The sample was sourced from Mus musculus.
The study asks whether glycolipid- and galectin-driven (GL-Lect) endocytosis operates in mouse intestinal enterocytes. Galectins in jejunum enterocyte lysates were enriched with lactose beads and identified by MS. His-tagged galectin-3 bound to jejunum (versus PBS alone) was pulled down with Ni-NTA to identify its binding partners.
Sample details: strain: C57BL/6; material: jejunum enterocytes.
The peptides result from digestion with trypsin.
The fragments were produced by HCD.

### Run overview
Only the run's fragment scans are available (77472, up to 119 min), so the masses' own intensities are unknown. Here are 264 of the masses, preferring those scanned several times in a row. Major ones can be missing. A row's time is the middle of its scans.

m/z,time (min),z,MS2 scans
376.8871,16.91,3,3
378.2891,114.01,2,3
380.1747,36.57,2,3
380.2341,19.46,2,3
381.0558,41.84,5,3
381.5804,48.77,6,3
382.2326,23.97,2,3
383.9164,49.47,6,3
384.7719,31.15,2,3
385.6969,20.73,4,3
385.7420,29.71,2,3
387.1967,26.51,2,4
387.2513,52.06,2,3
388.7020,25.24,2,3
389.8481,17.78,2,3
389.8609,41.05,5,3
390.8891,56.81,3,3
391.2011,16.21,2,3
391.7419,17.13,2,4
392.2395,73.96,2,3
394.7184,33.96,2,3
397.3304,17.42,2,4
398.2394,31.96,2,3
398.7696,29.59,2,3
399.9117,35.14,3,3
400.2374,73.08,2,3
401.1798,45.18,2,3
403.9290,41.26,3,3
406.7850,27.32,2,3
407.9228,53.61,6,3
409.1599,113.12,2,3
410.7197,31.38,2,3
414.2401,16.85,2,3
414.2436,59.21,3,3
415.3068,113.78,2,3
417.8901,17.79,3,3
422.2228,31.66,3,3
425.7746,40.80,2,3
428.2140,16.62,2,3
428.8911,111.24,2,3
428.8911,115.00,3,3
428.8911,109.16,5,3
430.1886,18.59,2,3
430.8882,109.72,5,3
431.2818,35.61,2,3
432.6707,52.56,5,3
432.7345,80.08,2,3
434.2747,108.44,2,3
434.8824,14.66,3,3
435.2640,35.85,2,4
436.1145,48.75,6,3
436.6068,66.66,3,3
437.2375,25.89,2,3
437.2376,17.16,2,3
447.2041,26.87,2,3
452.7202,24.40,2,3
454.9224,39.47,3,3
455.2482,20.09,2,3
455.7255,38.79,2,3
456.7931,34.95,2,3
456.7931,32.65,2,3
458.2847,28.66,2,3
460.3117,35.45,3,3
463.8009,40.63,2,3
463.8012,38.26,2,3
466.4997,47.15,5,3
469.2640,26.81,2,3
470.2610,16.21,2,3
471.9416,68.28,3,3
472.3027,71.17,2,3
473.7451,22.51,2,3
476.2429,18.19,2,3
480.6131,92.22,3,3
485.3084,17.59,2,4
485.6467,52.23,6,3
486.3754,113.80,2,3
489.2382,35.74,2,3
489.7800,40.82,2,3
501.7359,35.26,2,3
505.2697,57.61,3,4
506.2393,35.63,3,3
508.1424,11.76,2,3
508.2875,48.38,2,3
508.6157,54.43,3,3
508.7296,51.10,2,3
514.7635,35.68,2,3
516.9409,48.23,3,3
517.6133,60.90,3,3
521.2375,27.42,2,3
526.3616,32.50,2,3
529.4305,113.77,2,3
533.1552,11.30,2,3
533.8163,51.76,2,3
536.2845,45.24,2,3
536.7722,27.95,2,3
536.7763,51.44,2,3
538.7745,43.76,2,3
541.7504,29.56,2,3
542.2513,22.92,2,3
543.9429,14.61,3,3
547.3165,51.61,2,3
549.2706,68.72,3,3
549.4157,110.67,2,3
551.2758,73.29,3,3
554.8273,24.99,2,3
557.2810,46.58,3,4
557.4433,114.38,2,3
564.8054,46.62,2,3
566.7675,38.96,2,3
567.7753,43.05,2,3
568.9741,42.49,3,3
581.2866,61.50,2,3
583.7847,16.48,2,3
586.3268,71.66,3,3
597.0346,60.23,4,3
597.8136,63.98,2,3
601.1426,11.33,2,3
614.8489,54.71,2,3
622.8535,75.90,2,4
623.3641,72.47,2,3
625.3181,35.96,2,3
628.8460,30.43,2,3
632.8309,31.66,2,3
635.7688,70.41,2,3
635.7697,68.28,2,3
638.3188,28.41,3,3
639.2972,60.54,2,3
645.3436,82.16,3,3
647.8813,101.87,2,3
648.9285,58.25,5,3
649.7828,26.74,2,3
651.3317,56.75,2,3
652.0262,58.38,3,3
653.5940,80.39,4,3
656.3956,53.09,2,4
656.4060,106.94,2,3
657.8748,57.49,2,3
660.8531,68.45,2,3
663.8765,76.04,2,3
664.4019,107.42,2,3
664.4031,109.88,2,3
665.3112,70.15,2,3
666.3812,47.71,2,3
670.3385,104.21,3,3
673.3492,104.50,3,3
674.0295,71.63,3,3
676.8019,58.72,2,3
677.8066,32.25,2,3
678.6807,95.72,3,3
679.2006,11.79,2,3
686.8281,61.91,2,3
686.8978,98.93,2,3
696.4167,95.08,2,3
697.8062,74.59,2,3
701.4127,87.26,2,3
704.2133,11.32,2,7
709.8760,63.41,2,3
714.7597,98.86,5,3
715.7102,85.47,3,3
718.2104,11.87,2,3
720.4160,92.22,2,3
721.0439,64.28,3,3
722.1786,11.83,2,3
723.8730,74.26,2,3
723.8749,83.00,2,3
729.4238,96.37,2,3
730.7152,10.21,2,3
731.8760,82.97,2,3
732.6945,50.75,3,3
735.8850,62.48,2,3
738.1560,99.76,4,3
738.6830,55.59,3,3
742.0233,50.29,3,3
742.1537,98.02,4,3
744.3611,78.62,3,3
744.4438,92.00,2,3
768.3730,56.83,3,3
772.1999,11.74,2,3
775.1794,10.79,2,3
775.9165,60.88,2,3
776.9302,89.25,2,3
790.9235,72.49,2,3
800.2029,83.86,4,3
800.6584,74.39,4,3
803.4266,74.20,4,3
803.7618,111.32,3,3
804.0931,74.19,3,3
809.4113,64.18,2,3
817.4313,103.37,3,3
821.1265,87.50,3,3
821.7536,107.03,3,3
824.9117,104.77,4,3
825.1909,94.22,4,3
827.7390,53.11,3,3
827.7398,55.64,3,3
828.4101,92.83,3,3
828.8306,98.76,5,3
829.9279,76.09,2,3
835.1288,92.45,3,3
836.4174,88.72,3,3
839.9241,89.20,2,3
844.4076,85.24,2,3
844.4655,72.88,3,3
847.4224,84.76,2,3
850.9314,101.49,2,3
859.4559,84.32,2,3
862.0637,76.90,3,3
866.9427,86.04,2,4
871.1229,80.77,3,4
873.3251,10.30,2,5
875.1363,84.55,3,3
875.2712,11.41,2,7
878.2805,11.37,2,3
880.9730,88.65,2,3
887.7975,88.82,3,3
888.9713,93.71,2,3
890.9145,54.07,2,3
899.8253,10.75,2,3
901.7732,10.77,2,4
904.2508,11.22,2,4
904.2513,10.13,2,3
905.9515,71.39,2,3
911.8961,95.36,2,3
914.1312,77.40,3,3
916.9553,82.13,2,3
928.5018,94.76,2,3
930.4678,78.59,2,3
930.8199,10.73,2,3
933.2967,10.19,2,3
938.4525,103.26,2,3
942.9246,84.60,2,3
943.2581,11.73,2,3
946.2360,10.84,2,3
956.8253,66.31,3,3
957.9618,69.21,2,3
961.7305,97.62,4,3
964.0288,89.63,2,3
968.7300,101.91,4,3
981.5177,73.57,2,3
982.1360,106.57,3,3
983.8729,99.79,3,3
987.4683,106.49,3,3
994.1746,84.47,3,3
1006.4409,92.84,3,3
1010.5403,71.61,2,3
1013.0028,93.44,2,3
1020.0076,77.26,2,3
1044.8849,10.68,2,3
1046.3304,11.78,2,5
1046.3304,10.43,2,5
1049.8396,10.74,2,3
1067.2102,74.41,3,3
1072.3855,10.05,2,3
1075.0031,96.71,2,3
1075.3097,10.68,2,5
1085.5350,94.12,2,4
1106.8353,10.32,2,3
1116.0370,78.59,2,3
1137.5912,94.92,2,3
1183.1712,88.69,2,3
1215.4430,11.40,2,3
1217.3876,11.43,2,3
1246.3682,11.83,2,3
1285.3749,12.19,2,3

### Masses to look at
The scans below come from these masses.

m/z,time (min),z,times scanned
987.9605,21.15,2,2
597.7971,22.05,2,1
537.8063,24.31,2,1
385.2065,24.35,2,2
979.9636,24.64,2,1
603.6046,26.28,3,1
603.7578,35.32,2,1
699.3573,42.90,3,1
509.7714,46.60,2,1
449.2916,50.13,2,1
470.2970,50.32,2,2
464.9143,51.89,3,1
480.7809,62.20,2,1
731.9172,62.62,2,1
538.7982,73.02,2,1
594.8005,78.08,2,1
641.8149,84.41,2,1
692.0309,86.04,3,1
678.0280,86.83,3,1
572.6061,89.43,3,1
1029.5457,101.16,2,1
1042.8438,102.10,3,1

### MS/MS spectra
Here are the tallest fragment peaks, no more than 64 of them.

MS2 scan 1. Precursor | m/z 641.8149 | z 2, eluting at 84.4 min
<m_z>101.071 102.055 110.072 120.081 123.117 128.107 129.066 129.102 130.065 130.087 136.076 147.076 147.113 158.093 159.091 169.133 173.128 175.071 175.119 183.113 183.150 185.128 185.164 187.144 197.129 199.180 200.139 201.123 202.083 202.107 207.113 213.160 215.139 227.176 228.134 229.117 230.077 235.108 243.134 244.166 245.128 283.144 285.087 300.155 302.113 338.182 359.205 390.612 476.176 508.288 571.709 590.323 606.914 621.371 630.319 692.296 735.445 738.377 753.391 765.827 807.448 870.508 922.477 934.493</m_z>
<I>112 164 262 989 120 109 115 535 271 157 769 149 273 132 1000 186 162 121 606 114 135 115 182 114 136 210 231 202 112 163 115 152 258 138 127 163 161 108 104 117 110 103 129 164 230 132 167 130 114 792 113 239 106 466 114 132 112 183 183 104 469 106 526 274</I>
Matched peaks: 136.076 = immonium Y, 147.076 = a2, 158.093 = y1-NH3, 159.091 = immonium W, 175.071 = b2, 175.119 = y1, 338.182 = y2, 476.176 = b4, 508.288 = y4, 621.371 = y5, 807.448 = y6, 922.477 = y7
Leading candidate: SSWDWIGLYR [99%]

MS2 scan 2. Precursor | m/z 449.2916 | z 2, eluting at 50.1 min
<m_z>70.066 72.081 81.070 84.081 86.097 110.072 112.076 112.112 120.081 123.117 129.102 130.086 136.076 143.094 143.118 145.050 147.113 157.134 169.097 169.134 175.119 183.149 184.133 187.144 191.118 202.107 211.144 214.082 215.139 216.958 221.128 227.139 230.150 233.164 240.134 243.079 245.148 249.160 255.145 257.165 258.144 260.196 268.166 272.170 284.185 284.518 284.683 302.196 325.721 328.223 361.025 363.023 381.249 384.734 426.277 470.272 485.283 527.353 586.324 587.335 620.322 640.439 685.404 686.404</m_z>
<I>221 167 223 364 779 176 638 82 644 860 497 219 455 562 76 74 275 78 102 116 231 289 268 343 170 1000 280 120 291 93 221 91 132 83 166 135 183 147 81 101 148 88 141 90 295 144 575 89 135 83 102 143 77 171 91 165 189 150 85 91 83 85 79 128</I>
Matched peaks: 70.066 = immonium P, 72.081 = immonium V, 84.081 = immonium K-NH3, 86.097 = immonium L/I, 129.102 = y1-H2O, 130.086 = y1-NH3, 147.113 = y1, 230.150 = a2, 240.134 = b2-H2O, 258.144 = b2, 260.196 = y2, 527.353 = y5, 640.439 = y6
Leading candidate: KEIPVAIK [98%]

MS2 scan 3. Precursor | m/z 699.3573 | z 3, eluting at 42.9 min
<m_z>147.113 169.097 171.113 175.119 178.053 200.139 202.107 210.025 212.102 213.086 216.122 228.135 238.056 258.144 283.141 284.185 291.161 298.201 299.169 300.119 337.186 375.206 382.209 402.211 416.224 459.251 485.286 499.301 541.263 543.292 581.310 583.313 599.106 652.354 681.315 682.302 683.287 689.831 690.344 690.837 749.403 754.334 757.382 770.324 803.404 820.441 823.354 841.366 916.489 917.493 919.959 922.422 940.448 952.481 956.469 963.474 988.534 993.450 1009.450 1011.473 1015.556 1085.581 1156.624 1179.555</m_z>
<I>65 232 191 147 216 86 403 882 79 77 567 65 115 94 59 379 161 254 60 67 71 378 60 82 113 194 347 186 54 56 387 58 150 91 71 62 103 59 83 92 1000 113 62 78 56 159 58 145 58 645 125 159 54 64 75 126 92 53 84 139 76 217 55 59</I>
Matched peaks: 169.097 = int. AP, 171.113 = b2, 175.119 = y1, 213.086 = int. PD, 258.144 = b3, 291.161 = y5++, 299.169 = int. LGAG, 300.119 = int. SPD, 337.186 = b4-H2O, 375.206 = y7++, 402.211 = y8-NH3++, 459.251 = y9++, 543.292 = y11++, 581.310 = y5, 583.313 = b6, 652.354 = y6, 749.403 = y7, 757.382 = y17++, 820.441 = y8, 917.493 = y9, 919.959 = y20++, 922.422 = b11-H2O, 963.474 = y21++, 988.534 = y10, 1011.473 = b12, 1085.581 = y11, 1156.624 = y12, 1179.555 = b14
Leading candidate: AVSPDLGAGGDAPAPAPAPAHTR [99%]

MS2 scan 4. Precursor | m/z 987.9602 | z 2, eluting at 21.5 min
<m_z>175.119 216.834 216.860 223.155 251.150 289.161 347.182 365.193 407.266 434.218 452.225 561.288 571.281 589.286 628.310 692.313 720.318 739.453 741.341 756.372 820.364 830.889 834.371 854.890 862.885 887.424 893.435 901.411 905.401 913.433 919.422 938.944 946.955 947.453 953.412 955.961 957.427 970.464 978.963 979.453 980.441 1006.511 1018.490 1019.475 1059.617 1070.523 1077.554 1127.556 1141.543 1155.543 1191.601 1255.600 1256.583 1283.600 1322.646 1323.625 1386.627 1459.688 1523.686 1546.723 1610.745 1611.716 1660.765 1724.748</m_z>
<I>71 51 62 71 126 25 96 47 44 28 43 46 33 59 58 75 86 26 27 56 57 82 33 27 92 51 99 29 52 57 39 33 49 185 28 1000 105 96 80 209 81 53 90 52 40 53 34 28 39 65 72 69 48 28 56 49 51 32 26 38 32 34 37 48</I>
Matched peaks: 175.119 = y1, 223.155 = a2, 251.150 = b2, 289.161 = y2, 347.182 = b3-H2O, 365.193 = b3, 434.218 = b4-H2O, 452.225 = b4, 561.288 = a5, 571.281 = y10++, 589.286 = b5, 628.310 = y11++, 692.313 = y6, 720.318 = b6, 756.372 = y7-CH4SO, 820.364 = y7, 830.889 = y15-CH4SO++, 834.371 = b7, 862.885 = y15++, 887.424 = y16-CH4SO++, 893.435 = y8-CH4SO, 905.401 = b8, 919.422 = y16++, 955.961 = precursor-CH4SO++, 957.427 = y8, 978.963 = precursor-H2O++, 979.453 = precursor-NH3++, 1006.511 = y9-CH4SO, 1018.490 = b9, 1070.523 = y9, 1077.554 = y10-CH4SO, 1127.556 = a10, 1141.543 = y10, 1155.543 = b10, 1191.601 = y11-CH4SO, 1255.600 = y11, 1283.600 = b11, 1323.625 = b12-NH3, 1386.627 = y12, 1459.688 = y13-CH4SO, 1523.686 = y13, 1546.723 = y14-CH4SO, 1610.745 = y14, 1660.765 = y15-CH4SO, 1724.748 = y15
Leading candidate: HLNSHMNALHQGM(+15.99)QANR [99%]

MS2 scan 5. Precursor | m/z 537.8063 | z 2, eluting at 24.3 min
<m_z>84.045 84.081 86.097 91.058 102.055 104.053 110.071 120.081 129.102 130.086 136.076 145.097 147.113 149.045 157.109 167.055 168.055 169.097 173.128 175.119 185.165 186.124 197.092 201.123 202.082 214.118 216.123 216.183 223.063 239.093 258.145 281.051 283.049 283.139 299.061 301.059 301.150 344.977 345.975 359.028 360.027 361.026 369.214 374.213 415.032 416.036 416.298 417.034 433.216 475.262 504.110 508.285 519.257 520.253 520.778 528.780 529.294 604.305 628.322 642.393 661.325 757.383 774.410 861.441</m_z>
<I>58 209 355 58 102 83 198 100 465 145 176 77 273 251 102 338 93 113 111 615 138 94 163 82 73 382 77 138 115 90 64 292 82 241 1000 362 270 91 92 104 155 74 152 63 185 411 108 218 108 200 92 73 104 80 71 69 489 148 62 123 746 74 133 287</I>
Matched peaks: 84.045 = immonium E-H2O, 84.081 = immonium K-NH3, 86.097 = immonium L/I, 102.055 = immonium E, 120.081 = immonium F, 157.109 = y1-H2O, 175.119 = y1, 416.298 = y3, 433.216 = b3, 529.294 = precursor-NH3++, 642.393 = y5
Leading candidate: RFEPEKLR [90%]

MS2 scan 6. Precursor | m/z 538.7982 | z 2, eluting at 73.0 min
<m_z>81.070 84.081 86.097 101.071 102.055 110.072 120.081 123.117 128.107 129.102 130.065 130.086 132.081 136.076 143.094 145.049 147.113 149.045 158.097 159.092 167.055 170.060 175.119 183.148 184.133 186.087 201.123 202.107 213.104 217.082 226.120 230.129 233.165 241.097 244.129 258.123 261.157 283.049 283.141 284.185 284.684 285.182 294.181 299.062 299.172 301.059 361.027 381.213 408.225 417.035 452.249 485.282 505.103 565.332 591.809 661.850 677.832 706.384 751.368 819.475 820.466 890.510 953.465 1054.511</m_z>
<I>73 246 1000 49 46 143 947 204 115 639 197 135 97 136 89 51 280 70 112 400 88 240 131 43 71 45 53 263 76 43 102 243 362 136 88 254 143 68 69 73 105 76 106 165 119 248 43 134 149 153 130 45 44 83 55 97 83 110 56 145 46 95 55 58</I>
Matched peaks: 84.081 = immonium K-NH3, 86.097 = immonium L/I, 101.071 = immonium Q, 120.081 = immonium F, 129.102 = y1-H2O, 130.086 = y1-NH3, 147.113 = y1, 159.092 = immonium W, 230.129 = a2, 244.129 = y2-NH3, 258.123 = b2, 261.157 = y2, 299.172 = int. LGQ, 408.225 = y3, 706.384 = y6, 819.475 = y7, 890.510 = y8
Leading candidate: WALGQIFNK [99%]

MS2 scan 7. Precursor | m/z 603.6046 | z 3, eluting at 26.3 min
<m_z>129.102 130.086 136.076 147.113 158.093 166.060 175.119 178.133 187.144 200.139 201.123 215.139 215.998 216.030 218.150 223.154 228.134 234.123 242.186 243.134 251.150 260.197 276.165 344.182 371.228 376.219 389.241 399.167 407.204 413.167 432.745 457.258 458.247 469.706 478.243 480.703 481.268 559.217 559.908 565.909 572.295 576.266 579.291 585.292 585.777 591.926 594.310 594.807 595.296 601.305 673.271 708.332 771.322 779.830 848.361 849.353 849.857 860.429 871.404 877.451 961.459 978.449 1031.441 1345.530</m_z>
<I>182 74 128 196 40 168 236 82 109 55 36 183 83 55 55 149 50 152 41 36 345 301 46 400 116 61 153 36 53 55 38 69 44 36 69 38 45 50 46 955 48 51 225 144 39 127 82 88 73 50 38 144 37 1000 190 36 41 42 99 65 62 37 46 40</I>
Matched peaks: 136.076 = immonium Y, 158.093 = y1-NH3, 175.119 = y1, 223.154 = a2, 251.150 = b2, 276.165 = y2, 407.204 = y3, 469.706 = b8++, 478.243 = y4, 565.909 = y14+++, 579.291 = y5, 673.271 = y11++, 708.332 = y6, 771.322 = y13-NH3++, 779.830 = y13++, 848.361 = y14++, 871.404 = y7, 1345.530 = y11
Leading candidate: LHGRPGC(+57.02)C(+57.02)YETAMTR [99%]

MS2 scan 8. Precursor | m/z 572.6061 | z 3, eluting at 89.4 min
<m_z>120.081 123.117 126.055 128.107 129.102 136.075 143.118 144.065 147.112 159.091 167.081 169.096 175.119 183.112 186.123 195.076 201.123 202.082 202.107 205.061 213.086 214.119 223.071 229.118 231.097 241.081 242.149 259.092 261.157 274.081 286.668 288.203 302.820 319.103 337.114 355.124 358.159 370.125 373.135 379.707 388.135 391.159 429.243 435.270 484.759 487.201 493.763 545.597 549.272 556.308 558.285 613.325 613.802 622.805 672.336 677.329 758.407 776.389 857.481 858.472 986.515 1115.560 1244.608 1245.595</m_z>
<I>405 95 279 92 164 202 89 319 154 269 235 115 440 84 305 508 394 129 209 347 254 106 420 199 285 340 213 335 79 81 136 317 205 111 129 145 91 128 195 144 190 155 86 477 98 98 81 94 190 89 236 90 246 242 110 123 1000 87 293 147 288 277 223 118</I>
Matched peaks: 120.081 = immonium F, 144.065 = a1, 159.091 = immonium W, 175.119 = y1, 186.123 = int. NV-CO, 201.123 = int. VE-CO, 202.082 = int. SN, 214.119 = int. NV, 229.118 = int. VE, 231.097 = a2, 241.081 = b2-H2O, 259.092 = b2, 261.157 = int. FL, 286.668 = y4++, 288.203 = y2, 355.124 = b3-H2O, 358.159 = int. VEE, 370.125 = int. EEE-H2O, 373.135 = b3, 379.707 = y5++, 388.135 = int. EEE, 429.243 = y6++, 435.270 = y3, 484.759 = y7-H2O++, 487.201 = int. VEEE, 493.763 = y7++, 558.285 = y8++, 613.802 = y9-H2O++, 622.805 = y9++, 672.336 = y10++, 758.407 = y5, 857.481 = y6, 986.515 = y7, 1115.560 = y8, 1244.608 = y9
Leading candidate: (+42.01)-ESNVEEEVWHFLR [85%]

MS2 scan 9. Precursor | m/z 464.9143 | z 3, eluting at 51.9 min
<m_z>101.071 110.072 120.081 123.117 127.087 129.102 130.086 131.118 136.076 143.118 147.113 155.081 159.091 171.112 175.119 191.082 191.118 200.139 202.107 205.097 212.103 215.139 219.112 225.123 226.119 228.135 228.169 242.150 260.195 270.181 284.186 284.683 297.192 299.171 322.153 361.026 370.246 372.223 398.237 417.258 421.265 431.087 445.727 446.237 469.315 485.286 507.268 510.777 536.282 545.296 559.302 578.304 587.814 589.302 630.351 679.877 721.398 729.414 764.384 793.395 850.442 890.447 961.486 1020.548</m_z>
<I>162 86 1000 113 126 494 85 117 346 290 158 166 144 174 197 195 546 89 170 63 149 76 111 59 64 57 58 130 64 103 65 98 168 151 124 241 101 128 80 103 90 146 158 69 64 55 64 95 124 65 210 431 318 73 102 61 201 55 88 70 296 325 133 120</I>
Matched peaks: 120.081 = immonium F, 175.119 = y1, 191.118 = a2, 212.103 = int. GPG, 219.112 = b2, 510.777 = y9++, 536.282 = y4, 559.302 = y10++, 587.814 = y11++, 721.398 = y6, 850.442 = y7, 1020.548 = y9
Leading candidate: AFGPGIEGKDVFR [99%]

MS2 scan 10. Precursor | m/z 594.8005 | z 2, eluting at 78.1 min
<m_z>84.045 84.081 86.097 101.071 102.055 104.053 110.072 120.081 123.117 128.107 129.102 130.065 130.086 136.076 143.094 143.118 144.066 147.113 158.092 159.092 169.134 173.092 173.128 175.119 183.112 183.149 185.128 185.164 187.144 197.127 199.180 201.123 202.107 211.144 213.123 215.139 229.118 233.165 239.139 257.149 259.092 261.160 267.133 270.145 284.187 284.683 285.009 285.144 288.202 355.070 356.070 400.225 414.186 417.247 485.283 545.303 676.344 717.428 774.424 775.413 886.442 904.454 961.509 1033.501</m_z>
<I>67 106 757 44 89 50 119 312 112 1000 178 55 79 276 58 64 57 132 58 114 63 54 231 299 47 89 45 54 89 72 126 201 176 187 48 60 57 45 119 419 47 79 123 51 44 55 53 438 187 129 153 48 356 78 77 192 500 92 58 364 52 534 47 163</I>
Matched peaks: 84.045 = immonium E-H2O, 86.097 = immonium L/I, 101.071 = immonium Q, 102.055 = immonium E, 104.053 = immonium M, 128.107 = a1, 158.092 = y1-NH3, 175.119 = y1, 201.123 = int. EV-CO, 229.118 = int. EV, 257.149 = a2, 259.092 = int. EE, 267.133 = b2-H2O, 285.144 = b2, 288.202 = y2, 414.186 = b3, 417.247 = y3, 545.303 = y4, 676.344 = y5, 775.413 = y6, 886.442 = y7-H2O, 904.454 = y7, 1033.501 = y8
Leading candidate: (+42.01)-LEEVMQELR [85%]

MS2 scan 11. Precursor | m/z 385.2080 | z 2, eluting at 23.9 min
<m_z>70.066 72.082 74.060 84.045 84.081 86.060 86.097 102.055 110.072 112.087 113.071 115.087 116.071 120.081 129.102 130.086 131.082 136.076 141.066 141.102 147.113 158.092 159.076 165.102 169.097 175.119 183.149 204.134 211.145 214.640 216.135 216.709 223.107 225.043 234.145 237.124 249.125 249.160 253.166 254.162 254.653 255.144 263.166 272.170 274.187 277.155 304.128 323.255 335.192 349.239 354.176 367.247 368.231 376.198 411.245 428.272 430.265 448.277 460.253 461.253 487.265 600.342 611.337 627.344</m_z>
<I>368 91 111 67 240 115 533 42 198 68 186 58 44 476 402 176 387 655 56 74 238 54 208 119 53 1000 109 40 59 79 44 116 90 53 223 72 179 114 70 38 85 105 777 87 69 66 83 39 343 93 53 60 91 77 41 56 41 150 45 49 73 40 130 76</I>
Matched peaks: 74.060 = immonium T, 84.081 = immonium K-NH3, 86.097 = immonium L/I, 129.102 = y1-H2O, 130.086 = y1-NH3, 131.082 = a2, 136.076 = immonium Y, 141.066 = b2-H2O, 147.113 = y1, 159.076 = b2, 216.135 = y2-H2O, 234.145 = y2, 304.128 = b3-H2O, 335.192 = y3, 376.198 = precursor-H2O++, 430.265 = y4-H2O, 448.277 = y4, 611.337 = y5
Leading candidate: GTYLTSK [99%]

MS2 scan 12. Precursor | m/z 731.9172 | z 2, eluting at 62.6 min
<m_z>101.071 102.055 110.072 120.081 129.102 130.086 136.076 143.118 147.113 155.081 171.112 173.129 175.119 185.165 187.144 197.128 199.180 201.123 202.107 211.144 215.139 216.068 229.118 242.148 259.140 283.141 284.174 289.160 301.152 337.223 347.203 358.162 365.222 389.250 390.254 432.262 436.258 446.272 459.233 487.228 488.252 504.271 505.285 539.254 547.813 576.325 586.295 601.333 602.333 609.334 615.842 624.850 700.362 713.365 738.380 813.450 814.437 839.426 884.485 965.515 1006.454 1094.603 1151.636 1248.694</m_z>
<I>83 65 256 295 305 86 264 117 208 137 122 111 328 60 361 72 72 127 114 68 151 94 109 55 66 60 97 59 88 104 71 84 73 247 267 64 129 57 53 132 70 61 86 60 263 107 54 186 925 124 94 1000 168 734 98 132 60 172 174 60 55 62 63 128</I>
Matched peaks: 102.055 = immonium E, 110.072 = immonium H, 129.102 = y1-H2O, 130.086 = y1-NH3, 147.113 = y1, 187.144 = a2, 197.128 = b2-H2O, 215.139 = b2, 284.174 = y2, 436.258 = int. PGPLA, 547.813 = y10++, 576.325 = y11++, 615.842 = y12-H2O++, 624.850 = y12++, 700.362 = y6, 813.450 = y7, 884.485 = y8, 1151.636 = y11, 1248.694 = y12
Leading candidate: TLPGPLALSSLEHK [99%]

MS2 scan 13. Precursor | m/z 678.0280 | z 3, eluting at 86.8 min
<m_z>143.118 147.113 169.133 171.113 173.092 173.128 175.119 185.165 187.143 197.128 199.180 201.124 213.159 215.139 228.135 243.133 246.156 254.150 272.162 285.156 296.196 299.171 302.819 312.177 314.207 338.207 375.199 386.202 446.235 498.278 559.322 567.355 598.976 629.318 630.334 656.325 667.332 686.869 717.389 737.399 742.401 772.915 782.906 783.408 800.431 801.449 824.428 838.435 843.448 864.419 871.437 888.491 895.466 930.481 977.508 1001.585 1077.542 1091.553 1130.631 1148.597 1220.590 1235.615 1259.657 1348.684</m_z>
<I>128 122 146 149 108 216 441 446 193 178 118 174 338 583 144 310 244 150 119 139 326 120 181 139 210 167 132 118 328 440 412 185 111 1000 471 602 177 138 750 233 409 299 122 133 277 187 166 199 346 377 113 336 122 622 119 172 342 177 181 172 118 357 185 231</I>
Matched peaks: 143.118 = a2, 171.113 = b2, 175.119 = y1, 254.150 = int. ISA-H2O, 272.162 = int. ISA, 285.156 = b3, 296.196 = int. IIS-H2O, 299.171 = int. QGI, 312.177 = y2, 314.207 = int. IIS, 386.202 = b4, 498.278 = y4, 629.318 = y5, 667.332 = b7-NH3, 742.401 = y6, 843.448 = y7, 930.481 = y8, 1077.542 = y9, 1148.597 = y10, 1235.615 = y11
Leading candidate: LGNTQGIISAFSTIMSVHR [99%]

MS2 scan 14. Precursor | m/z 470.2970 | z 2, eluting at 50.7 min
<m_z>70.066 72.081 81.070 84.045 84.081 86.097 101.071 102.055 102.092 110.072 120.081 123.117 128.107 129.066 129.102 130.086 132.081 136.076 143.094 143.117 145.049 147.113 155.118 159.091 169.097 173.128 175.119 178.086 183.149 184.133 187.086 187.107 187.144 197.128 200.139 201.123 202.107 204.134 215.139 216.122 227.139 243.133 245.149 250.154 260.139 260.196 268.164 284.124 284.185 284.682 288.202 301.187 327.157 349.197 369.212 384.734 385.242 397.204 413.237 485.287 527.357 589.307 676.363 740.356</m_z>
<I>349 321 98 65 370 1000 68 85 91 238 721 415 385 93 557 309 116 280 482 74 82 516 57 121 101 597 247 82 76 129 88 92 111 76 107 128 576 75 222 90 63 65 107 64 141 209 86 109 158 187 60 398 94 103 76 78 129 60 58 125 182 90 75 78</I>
Matched peaks: -
Leading candidate: unidentified

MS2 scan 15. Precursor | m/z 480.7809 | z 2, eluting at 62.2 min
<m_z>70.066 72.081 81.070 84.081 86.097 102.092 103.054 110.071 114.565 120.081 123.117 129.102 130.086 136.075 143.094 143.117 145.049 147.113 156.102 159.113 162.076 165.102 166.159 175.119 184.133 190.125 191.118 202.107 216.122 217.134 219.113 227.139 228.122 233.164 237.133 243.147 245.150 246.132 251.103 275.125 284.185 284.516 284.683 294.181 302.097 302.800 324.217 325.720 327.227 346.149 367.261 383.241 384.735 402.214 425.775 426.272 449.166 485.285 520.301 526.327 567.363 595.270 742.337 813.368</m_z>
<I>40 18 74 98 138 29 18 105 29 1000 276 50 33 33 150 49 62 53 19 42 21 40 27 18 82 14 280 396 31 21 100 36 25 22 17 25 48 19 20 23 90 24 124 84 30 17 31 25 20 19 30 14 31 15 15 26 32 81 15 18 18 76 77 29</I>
Matched peaks: 72.081 = immonium V, 84.081 = immonium K-NH3, 86.097 = immonium L/I, 129.102 = y1-H2O, 130.086 = y1-NH3, 147.113 = y1, 159.113 = a2
Leading candidate: SVLQLLC(+57.02)K [60%]

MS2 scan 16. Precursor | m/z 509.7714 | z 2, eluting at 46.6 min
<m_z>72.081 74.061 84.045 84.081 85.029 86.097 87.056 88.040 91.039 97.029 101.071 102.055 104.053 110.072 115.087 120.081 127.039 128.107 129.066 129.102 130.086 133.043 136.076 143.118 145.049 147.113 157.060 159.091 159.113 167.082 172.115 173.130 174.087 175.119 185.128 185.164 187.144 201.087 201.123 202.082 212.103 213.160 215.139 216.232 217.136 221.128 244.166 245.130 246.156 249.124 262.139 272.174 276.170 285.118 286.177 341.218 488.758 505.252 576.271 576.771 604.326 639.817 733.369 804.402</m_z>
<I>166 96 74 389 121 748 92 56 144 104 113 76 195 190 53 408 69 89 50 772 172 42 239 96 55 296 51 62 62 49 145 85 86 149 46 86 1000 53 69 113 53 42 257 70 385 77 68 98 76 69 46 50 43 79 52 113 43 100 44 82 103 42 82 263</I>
Matched peaks: 72.081 = immonium V, 74.061 = a1, 84.045 = immonium E-H2O, 86.097 = immonium L/I, 102.055 = immonium E, 133.043 = immonium C(cam), 175.119 = y1, 187.144 = a2, 215.139 = b2, 286.177 = b3, 505.252 = y4, 604.326 = y5, 733.369 = y6, 804.402 = y7
Leading candidate: TLAEVC(+57.02)LGR [99%]

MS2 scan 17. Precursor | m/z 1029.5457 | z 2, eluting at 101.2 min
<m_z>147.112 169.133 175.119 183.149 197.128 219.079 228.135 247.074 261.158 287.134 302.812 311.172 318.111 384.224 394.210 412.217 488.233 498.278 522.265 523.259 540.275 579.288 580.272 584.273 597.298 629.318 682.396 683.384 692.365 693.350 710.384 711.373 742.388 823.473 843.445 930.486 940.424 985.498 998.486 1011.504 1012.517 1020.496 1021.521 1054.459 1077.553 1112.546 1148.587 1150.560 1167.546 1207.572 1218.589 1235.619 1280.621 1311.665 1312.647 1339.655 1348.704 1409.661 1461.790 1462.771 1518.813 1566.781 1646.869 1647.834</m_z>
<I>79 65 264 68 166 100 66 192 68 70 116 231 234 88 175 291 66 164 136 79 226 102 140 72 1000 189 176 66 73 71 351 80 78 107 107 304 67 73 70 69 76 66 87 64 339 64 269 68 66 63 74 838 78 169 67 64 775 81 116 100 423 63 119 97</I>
Relative to scan 13, this peptide measures about 26.01 Da heavier. Shared peaks include scan 13's y1, y4, y5, y7, y8, y9, y10 and y11. Shifted by that mass: that scan's b2 to 197.128, b3 to 311.172, b4 to 412.217.
Matched peaks: 169.133 = a2, 175.119 = y1, 197.128 = b2, 219.079 = int. MS, 287.134 = int. TQG, 311.172 = b3, 384.224 = a4, 394.210 = b4-H2O, 412.217 = b4, 498.278 = y4, 522.265 = b5-H2O, 540.275 = b5, 579.288 = b6-H2O, 580.272 = b6-NH3, 597.298 = b6, 629.318 = y5, 692.365 = b7-H2O, 693.350 = b7-NH3, 710.384 = b7, 823.473 = b8, 843.445 = y7, 930.486 = y8, 1077.553 = y9, 1148.587 = y10, 1218.589 = y11-NH3, 1235.619 = y11, 1348.704 = y12, 1461.790 = y13, 1518.813 = y14, 1646.869 = y15, 1647.834 = b16
Leading candidate: (+26.02)-LGNTQGIISAFSTIMSVHR [80%]

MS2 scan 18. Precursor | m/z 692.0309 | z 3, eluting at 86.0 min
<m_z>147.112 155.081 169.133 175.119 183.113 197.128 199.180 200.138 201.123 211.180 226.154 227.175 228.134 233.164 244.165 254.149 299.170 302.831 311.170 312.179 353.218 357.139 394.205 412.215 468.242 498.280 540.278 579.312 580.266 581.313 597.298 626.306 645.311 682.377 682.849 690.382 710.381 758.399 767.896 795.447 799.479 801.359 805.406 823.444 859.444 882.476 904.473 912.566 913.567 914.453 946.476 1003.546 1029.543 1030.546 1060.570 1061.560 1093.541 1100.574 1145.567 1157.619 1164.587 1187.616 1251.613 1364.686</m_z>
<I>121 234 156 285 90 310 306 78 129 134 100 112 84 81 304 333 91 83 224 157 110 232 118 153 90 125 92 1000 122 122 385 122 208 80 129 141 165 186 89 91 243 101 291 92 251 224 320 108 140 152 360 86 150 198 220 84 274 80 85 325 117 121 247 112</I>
Relative to scan 13, this peptide measures about 42.01 Da heavier. Shared peaks include scan 13's y1, y2 and y4.
Matched peaks: 169.133 = a2, 175.119 = y1, 197.128 = b2, 299.170 = int. QGI, 311.170 = b3, 312.179 = y2, 394.205 = b4-H2O, 412.215 = b4, 498.280 = y4, 540.278 = b5, 580.266 = b6-NH3, 581.313 = y5-CH4SO, 597.298 = b6, 626.306 = y11++, 645.311 = y5, 682.849 = y12++, 710.381 = b7, 758.399 = y6, 767.896 = y14++, 795.447 = y7-CH4SO, 859.444 = y7, 882.476 = y8-CH4SO, 946.476 = y8, 1029.543 = y9-CH4SO, 1093.541 = y9, 1164.587 = y10, 1187.616 = y11-CH4SO, 1251.613 = y11, 1364.686 = y12
Leading candidate: (+26.02)-LGNTQGIISAFSTIM(+15.99)SVHR [90%]

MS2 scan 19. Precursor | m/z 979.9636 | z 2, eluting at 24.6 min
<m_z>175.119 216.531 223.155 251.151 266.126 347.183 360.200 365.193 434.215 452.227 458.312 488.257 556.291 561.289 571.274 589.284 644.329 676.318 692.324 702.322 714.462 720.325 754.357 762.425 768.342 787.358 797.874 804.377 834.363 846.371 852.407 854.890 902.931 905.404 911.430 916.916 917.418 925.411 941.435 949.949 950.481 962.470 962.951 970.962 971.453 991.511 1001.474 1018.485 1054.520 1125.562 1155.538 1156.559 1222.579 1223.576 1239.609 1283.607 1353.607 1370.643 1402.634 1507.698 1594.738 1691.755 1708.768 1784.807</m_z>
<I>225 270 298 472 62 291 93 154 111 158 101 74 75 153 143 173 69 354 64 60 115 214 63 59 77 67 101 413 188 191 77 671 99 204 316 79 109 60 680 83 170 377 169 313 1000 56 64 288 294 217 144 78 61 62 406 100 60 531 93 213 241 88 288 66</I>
Compared with scan 4, the neutral mass is about 15.99 Da lighter. Shared peaks include that scan's b5, b6, b7, b8, b9, b10, b11 and y1. Moved by the same mass: scan 4's y6 to 676.318, y7 to 804.377, y8 to 941.435, y9 to 1054.520, y10 to 1125.562.
Matched peaks: 175.119 = y1, 223.155 = a2, 251.151 = b2, 266.126 = int. HQ, 347.183 = b3-H2O, 360.200 = y3, 365.193 = b3, 434.215 = b4-H2O, 452.227 = b4, 488.257 = y4, 561.289 = a5, 571.274 = b5-H2O, 589.284 = b5, 676.318 = y6, 692.324 = a6, 720.325 = b6, 754.357 = y13++, 787.358 = y7-NH3, 797.874 = y14++, 804.377 = y7, 834.363 = b7, 846.371 = y15-NH3++, 854.890 = y15++, 905.404 = b8, 911.430 = y16++, 941.435 = y8, 970.962 = precursor-H2O++, 971.453 = precursor-NH3++, 1018.485 = b9, 1054.520 = y9, 1125.562 = y10, 1155.538 = b10, 1222.579 = y11-NH3, 1223.576 = y11-NH3 13C, 1239.609 = y11, 1283.607 = b11, 1353.607 = y12-NH3, 1370.643 = y12, 1507.698 = y13, 1594.738 = y14, 1691.755 = y15-NH3, 1708.768 = y15, 1784.807 = b16
Leading candidate: HLNSHMNALHQGMQANR [99%]

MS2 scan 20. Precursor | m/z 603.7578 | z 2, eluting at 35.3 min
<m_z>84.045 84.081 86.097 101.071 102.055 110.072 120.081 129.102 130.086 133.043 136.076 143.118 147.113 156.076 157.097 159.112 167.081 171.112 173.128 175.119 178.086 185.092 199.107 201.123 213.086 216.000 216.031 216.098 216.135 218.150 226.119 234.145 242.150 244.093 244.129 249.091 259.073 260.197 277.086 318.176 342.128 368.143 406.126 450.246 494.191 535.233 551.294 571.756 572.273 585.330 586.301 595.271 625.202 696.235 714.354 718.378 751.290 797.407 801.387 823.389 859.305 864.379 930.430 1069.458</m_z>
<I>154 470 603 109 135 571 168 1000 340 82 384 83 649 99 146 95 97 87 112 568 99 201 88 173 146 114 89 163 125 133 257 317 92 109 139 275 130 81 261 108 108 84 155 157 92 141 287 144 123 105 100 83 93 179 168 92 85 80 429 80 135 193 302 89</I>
Matched peaks: 84.045 = immonium E-H2O, 101.071 = immonium Q, 102.055 = immonium E, 120.081 = immonium F, 136.076 = immonium Y, 175.119 = y1, 213.086 = b2-CH4SO, 249.091 = a2, 259.073 = b2-H2O, 277.086 = b2, 342.128 = b3-CH4SO, 406.126 = b3, 450.246 = y3, 551.294 = y4, 571.756 = precursor-CH4SO++, 714.354 = y5, 801.387 = y6, 930.430 = y7
Leading candidate: M(+15.99)EESYTFQR [99%]

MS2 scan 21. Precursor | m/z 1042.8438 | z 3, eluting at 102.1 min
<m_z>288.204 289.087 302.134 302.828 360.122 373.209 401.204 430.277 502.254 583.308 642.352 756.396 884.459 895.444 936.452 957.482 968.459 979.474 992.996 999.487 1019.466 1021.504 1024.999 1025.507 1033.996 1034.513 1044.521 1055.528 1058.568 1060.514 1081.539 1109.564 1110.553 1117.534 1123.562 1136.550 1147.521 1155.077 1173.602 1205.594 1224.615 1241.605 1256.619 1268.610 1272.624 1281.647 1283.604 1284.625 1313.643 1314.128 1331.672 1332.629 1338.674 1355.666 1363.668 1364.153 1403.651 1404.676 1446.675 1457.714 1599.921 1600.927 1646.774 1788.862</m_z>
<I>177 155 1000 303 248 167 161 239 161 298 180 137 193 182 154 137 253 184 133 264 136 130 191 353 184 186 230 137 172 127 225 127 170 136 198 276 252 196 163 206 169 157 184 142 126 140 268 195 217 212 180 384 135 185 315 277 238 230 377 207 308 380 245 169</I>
Matched peaks: 288.204 = y2, 302.134 = b3, 373.209 = a4, 401.204 = b4, 430.277 = y4, 502.254 = b5, 642.352 = y6, 756.396 = y7, 884.459 = y8, 936.452 = y17-CH4SO++, 968.459 = y17++, 992.996 = y18-CH4SO++, 999.487 = y9, 1024.999 = y18++, 1025.507 = y18++ 13C, 1055.528 = b19-H2O++, 1060.514 = b10-H2O, 1081.539 = y19++, 1136.550 = y10, 1155.077 = y20++, 1173.602 = b11-H2O, 1205.594 = y21++, 1283.604 = y11, 1331.672 = y24-CH4SO++, 1338.674 = b12, 1363.668 = y24++, 1404.676 = y25-NH3++, 1446.675 = y12, 1646.774 = y14, 1788.862 = y16
Leading candidate: SVDVTNTTFLLM(+15.99)AASIYFHDQNPDAALR [99%]

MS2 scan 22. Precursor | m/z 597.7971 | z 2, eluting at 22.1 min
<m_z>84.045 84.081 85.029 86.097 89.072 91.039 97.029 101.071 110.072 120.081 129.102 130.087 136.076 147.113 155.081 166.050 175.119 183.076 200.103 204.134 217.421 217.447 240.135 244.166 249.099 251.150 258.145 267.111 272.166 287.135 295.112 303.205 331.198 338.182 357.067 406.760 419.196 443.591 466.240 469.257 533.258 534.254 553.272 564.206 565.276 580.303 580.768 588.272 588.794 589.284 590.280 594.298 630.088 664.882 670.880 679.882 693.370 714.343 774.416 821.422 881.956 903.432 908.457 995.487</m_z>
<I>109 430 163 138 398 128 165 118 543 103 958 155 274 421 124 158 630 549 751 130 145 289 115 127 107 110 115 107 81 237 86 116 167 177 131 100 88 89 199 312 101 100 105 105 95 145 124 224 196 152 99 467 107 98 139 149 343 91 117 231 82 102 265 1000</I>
Matched peaks: 84.045 = immonium Q-NH3, 101.071 = immonium Q, 136.076 = immonium Y, 175.119 = y1, 183.076 = b2-NH3, 200.103 = b2, 287.135 = b3, 338.182 = y2, 466.240 = y3, 553.272 = y9-H2O++, 588.794 = precursor-H2O++, 589.284 = precursor-NH3++, 594.298 = y4, 693.370 = y5, 821.422 = y6, 908.457 = y7, 995.487 = y8
Leading candidate: AQSSQVQQYR [99%]

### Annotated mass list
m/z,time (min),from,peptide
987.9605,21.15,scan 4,HLNSHMNALHQGM(+15.99)QANR
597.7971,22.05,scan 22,AQSSQVQQYR
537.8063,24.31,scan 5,RFEPEKLR
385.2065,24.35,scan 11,GTYLTSK
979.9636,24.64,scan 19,HLNSHMNALHQGMQANR
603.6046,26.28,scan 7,LHGRPGC(+57.02)C(+57.02)YETAMTR
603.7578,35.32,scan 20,M(+15.99)EESYTFQR
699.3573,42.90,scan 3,AVSPDLGAGGDAPAPAPAPAHTR
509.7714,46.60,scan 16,TLAEVC(+57.02)LGR
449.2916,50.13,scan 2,KEIPVAIK
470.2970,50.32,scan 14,not assigned
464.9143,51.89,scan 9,AFGPGIEGKDVFR
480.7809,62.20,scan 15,SVLQLLC(+57.02)K (uncertain)
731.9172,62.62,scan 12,TLPGPLALSSLEHK
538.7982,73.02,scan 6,WALGQIFNK
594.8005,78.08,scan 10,(+42.01)-LEEVMQELR
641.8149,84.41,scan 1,SSWDWIGLYR
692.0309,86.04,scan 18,(+26.02)-LGNTQGIISAFSTIM(+15.99)SVHR
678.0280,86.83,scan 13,LGNTQGIISAFSTIMSVHR
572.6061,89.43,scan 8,(+42.01)-ESNVEEEVWHFLR
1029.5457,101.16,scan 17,(+26.02)-LGNTQGIISAFSTIMSVHR (uncertain)
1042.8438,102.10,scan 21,SVDVTNTTFLLM(+15.99)AASIYFHDQNPDAALR